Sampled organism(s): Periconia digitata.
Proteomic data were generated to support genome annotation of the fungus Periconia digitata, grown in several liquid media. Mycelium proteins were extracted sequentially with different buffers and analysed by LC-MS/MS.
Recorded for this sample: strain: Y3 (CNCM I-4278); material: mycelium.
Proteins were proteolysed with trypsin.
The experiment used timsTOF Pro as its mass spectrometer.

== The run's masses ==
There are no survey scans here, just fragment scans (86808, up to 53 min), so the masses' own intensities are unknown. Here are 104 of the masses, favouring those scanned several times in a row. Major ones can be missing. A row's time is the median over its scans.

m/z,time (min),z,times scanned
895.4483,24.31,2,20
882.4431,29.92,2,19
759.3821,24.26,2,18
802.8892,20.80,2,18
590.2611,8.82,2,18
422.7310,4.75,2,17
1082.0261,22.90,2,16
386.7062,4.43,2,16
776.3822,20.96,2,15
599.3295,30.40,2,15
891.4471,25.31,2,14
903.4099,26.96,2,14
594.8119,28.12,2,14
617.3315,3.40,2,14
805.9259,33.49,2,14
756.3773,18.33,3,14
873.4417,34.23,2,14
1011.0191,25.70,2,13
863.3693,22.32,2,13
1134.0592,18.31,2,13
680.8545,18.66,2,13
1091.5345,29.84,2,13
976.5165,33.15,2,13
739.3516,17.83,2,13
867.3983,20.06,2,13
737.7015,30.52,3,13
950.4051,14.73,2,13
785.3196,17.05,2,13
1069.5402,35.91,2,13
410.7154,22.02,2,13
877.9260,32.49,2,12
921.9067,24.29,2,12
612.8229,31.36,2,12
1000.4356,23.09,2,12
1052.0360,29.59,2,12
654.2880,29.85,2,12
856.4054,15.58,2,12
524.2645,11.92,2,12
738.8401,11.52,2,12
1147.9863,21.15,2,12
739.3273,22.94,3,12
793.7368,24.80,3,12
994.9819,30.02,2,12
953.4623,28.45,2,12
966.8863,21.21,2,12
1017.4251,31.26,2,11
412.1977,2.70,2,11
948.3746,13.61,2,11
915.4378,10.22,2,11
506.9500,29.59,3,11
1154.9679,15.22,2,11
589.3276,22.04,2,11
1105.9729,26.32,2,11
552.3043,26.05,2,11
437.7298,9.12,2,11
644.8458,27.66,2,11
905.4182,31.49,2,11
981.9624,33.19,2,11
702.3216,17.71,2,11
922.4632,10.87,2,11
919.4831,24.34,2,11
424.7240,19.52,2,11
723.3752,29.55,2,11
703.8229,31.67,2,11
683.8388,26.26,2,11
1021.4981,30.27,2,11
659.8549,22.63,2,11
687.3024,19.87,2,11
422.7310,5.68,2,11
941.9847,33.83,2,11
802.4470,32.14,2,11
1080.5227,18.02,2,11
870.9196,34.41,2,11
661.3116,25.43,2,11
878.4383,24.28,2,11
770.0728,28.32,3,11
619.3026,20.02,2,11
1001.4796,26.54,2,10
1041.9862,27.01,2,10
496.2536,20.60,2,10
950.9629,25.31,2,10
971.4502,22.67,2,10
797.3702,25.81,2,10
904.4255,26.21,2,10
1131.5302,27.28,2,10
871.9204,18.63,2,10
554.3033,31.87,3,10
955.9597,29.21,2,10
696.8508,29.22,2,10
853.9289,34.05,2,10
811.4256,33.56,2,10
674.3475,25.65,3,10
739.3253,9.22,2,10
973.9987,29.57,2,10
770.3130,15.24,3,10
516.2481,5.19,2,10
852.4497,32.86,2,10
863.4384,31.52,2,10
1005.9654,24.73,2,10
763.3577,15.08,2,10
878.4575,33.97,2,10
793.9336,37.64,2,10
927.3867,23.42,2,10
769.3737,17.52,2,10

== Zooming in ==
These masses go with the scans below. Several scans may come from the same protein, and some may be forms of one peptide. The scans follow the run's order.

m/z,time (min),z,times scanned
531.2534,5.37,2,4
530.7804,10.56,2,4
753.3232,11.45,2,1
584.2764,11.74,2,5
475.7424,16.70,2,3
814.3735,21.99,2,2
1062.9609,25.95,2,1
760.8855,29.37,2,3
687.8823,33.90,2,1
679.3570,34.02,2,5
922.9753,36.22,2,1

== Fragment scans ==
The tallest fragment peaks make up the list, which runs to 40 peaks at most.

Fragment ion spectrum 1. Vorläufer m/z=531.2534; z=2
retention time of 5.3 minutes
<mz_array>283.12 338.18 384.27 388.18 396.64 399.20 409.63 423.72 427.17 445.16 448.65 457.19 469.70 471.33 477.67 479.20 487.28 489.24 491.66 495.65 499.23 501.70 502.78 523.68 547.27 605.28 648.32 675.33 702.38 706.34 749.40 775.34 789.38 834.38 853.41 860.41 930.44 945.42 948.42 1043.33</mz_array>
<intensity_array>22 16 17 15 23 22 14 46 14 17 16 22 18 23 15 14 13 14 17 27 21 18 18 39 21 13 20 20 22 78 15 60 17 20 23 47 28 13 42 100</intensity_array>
Suggested sequence: LNDATEEAAK, 0.90
Fragment matches: 547.27 (y5); 648.32 (y6); 834.38 (y8); 948.42 (y9)

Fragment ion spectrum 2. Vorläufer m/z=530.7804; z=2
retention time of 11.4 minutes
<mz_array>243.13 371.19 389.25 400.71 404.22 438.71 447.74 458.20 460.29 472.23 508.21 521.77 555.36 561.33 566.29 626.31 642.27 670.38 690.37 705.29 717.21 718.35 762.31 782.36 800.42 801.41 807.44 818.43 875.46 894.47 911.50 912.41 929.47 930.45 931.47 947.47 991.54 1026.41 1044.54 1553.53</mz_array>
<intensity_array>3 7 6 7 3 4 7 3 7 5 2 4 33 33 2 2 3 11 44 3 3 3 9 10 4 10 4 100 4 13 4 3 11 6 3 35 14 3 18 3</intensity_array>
Suggested sequence: IEQETATLR, 0.99
Fragment matches: 243.13 (b2); 371.19 (b3); 389.25 (y3); 400.71 (y7-H2O++); 460.29 (y4); 521.77 (parent-H2O++); 561.33 (y5); 690.37 (y6); 800.42 (y7-H2O); 801.41 (y7-NH3); 818.43 (y7); 929.47 (y8-H2O); 930.45 (y8-NH3); 947.47 (y8)

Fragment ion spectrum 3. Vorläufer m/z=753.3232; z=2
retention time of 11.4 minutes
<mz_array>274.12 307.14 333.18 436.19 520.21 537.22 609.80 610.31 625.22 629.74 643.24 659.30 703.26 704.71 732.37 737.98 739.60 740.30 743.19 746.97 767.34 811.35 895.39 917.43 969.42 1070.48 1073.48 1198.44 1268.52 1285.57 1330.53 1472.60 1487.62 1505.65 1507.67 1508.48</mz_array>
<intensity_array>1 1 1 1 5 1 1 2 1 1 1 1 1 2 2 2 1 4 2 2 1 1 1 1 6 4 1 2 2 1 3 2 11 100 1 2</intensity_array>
Suggested sequence: YGSQTGTAEDYASR, 0.80
Fragment matches: 436.19 (b4); 520.21 (b5-NH3); 537.22 (b5); 811.35 (y7); 895.39 (b9); 969.42 (y9); 1070.48 (y10); 1268.52 (y12-NH3); 1285.57 (y12)

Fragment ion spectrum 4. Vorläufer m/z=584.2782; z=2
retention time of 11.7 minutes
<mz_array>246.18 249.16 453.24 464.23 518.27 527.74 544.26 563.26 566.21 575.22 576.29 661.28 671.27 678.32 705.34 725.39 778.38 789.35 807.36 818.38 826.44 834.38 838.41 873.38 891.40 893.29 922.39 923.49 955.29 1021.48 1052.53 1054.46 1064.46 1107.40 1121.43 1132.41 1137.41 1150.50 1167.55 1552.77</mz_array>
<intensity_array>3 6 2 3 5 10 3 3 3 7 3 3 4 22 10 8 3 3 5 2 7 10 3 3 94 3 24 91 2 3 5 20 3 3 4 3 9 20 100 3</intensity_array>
Suggested sequence: LYGEESGEGVK, 0.95
Fragment matches: 246.18 (y2); 249.16 (a2); 527.74 (y10++); 576.29 (y6); 661.28 (b6-H2O); 705.34 (y7); 834.38 (y8); 873.38 (y9-H2O); 891.40 (y9); 922.39 (b9); 1054.46 (y10); 1167.55 (parent)

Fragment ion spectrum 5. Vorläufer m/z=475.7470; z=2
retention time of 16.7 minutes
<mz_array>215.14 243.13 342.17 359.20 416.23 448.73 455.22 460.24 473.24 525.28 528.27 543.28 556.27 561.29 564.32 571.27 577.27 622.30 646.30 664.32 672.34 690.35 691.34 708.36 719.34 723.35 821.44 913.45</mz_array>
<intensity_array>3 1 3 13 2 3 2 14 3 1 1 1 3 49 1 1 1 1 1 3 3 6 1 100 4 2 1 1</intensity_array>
Suggested sequence: EIFTTPSR, 0.99
Fragment matches: 215.14 (a2); 243.13 (b2); 342.17 (y3-NH3); 359.20 (y3); 460.24 (y4); 473.24 (b4-H2O); 561.29 (y5); 690.35 (y6-H2O); 708.36 (y6); 821.44 (y7)

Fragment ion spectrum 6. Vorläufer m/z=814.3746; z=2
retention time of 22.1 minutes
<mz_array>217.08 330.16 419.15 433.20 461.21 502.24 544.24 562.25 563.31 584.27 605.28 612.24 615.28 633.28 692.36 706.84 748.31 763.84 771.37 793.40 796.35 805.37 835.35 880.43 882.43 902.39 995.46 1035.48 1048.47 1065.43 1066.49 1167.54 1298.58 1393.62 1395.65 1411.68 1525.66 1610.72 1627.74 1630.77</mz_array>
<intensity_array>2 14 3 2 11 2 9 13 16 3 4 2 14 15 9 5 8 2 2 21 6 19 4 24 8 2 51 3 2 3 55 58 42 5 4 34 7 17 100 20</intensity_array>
Suggested sequence: SELMTADSTESSLTR, 0.99
Fragment matches: 330.16 (b3); 419.15 (int MTAD); 461.21 (b4); 544.24 (b5-H2O); 562.25 (b5); 563.31 (y5); 584.27 (y11++); 615.28 (b6-H2O); 633.28 (b6); 692.36 (y6); 748.31 (b7); 793.40 (y7); 805.37 (parent-H2O++); 835.35 (b8); 880.43 (y8); 995.46 (y9); 1065.43 (b10); 1066.49 (y10); 1167.54 (y11); 1298.58 (y12); 1627.74 (parent)

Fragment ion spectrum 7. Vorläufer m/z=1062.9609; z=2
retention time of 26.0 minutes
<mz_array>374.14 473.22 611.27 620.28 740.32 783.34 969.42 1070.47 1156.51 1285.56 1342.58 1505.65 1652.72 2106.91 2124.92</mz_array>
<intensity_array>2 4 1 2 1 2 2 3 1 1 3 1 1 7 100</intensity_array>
Suggested sequence: NC[Carbamidomethyl]VVFYGSQTGTAEDYASR, 0.90
Fragment matches: 374.14 (b3); 473.22 (b4); 620.28 (b5); 740.32 (y6); 783.34 (b6); 969.42 (y9); 1070.47 (y10); 1156.51 (b10); 1285.56 (y12); 1342.58 (y13); 1505.65 (y14); 1652.72 (y15); 2124.92 (parent)

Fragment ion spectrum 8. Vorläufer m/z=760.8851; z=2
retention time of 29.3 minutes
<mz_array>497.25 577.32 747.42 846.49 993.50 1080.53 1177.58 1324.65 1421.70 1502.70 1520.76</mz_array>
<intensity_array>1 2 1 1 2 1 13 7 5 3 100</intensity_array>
Suggested sequence: VPFPSPTTYDAAVR, 0.90
Fragment matches: 497.25 (y9++); 993.50 (y9); 1080.53 (y10); 1177.58 (y11); 1324.65 (y12); 1421.70 (y13); 1520.76 (parent)

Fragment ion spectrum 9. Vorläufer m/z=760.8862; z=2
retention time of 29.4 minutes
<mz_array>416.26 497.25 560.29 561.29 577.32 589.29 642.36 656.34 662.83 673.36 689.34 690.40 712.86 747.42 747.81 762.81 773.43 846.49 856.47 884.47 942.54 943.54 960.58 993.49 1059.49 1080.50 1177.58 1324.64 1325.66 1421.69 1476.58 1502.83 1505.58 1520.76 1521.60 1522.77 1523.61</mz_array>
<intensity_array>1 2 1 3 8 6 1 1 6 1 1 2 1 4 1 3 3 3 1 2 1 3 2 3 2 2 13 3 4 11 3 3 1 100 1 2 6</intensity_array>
Same precursor as scan 8 and at about the same time. The peaks in common include that scan's y9, y9++, y11, y12 and y13.
Suggested sequence: VPFPSPTTYDAAVR, 0.90
Fragment matches: 416.26 (y4); 497.25 (y9++); 589.29 (y11++); 662.83 (y12++); 993.49 (y9); 1177.58 (y11); 1324.64 (y12); 1421.69 (y13); 1520.76 (parent)

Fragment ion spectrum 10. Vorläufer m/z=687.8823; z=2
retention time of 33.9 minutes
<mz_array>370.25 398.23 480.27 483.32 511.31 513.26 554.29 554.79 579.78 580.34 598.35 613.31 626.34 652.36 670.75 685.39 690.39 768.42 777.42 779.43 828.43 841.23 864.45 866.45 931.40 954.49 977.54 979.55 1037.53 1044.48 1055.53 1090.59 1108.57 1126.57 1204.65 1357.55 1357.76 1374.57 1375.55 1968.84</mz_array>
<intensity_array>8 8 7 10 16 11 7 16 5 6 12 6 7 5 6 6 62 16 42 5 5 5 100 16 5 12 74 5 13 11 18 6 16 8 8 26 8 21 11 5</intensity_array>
Suggested sequence: GLGGLLSSPIYAAR, 0.90
Fragment matches: 398.23 (b5); 480.27 (y9-H2O++); 483.32 (a6); 511.31 (b6); 580.34 (b7-H2O); 598.35 (b7); 685.39 (b8); 690.39 (y6); 777.42 (y7); 864.45 (y8); 977.54 (y9); 1204.65 (y12)

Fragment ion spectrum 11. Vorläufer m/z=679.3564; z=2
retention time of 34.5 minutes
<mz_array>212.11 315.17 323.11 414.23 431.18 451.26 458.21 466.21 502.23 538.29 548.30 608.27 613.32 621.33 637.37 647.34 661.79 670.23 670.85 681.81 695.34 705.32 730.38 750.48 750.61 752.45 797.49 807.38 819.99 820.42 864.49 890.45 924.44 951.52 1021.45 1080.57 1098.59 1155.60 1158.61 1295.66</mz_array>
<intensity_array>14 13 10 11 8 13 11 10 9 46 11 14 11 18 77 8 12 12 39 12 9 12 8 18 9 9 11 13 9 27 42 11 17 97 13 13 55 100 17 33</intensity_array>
Suggested sequence: TTGFSNIVSYLR, 0.99
Fragment matches: 451.26 (y3); 538.29 (y4); 608.27 (b6); 637.37 (y5); 670.85 (parent-NH3++); 820.42 (b8); 864.49 (y7); 951.52 (y8); 1080.57 (y9-H2O); 1098.59 (y9); 1155.60 (y10)

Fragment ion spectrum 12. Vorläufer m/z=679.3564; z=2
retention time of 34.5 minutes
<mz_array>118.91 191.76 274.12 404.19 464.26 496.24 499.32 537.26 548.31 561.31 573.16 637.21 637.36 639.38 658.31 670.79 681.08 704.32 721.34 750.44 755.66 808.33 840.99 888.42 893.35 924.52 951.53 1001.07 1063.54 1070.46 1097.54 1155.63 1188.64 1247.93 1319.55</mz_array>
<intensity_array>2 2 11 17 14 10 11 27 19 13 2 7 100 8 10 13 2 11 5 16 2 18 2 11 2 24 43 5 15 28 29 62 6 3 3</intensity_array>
Same precursor as scan 11 and at about the same time. The peaks in common include that scan's y5, y8 and y10.
Suggested sequence: TTGFSNIVSYLR, 0.90
Fragment matches: 637.36 (y5); 704.32 (b7-NH3); 721.34 (b7); 750.44 (y6); 951.53 (y8); 1155.63 (y10)

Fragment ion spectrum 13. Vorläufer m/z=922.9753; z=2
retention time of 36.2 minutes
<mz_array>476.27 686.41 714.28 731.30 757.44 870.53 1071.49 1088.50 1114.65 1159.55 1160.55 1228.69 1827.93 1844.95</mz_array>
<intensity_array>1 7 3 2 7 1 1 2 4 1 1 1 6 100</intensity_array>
Suggested sequence: GPYNANNPFIAPILESK, 0.90
Fragment matches: 476.27 (y4); 686.41 (y6); 714.28 (b7-NH3); 731.30 (b7); 757.44 (y7); 870.53 (y8); 1088.50 (b10); 1114.65 (y10); 1159.55 (b11); 1160.55 (b11 isotope); 1228.69 (y11); 1844.95 (parent)

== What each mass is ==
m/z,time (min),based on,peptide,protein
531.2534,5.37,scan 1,LNDATEEAAK,Mak10-domain-containing protein (A0A9W4U8I7)
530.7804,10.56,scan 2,IEQETATLR,DUF1640-domain-containing protein (A0A9W4UUL5)
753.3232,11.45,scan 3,YGSQTGTAEDYASR (uncertain),"cprA, if the peptide is right"
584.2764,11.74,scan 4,LYGEESGEGVK,Mak10-domain-containing protein (A0A9W4U8I7)
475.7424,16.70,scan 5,EIFTTPSR,cprA
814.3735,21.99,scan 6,SELMTADSTESSLTR,DUF1640-domain-containing protein (A0A9W4UUL5)
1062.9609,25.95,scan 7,NC[Carbamidomethyl]VVFYGSQTGTAEDYASR,cprA
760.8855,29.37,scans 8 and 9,VPFPSPTTYDAAVR,cprA
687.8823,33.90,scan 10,GLGGLLSSPIYAAR,Mitochondrial import receptor subunit (A0A9W4XSA5)
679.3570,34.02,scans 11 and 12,TTGFSNIVSYLR,Mitochondrial import receptor subunit (A0A9W4XSA5)
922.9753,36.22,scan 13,GPYNANNPFIAPILESK,cprA

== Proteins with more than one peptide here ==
- Scans 1 and 4: 2 peptides of Mak10-domain-containing protein (PDIGIT_LOCUS4018, A0A9W4U8I7). These scans cover residues 723-732 and 768-778 of its 806 residues.
- Scans 2 and 6: 2 peptides of DUF1640-domain-containing protein (PDIGIT_LOCUS14639, A0A9W4UUL5). These scans cover residues 160-174 and 231-239 of its 272 residues.
- Scans 5, 7, 8, 9 and 13: 4 peptides of NADPH--cytochrome P450 reductase (cprA, A0A9W4XST6). These scans cover residues 65-83, 272-296 and 357-370 of its 696 residues. Scan 3 may belong here too.
- Scans 10, 11 and 12: 2 peptides of Mitochondrial import receptor subunit (PDIGIT_LOCUS8806, A0A9W4XSA5). These scans cover residues 63-74 and 207-220 of its 445 residues.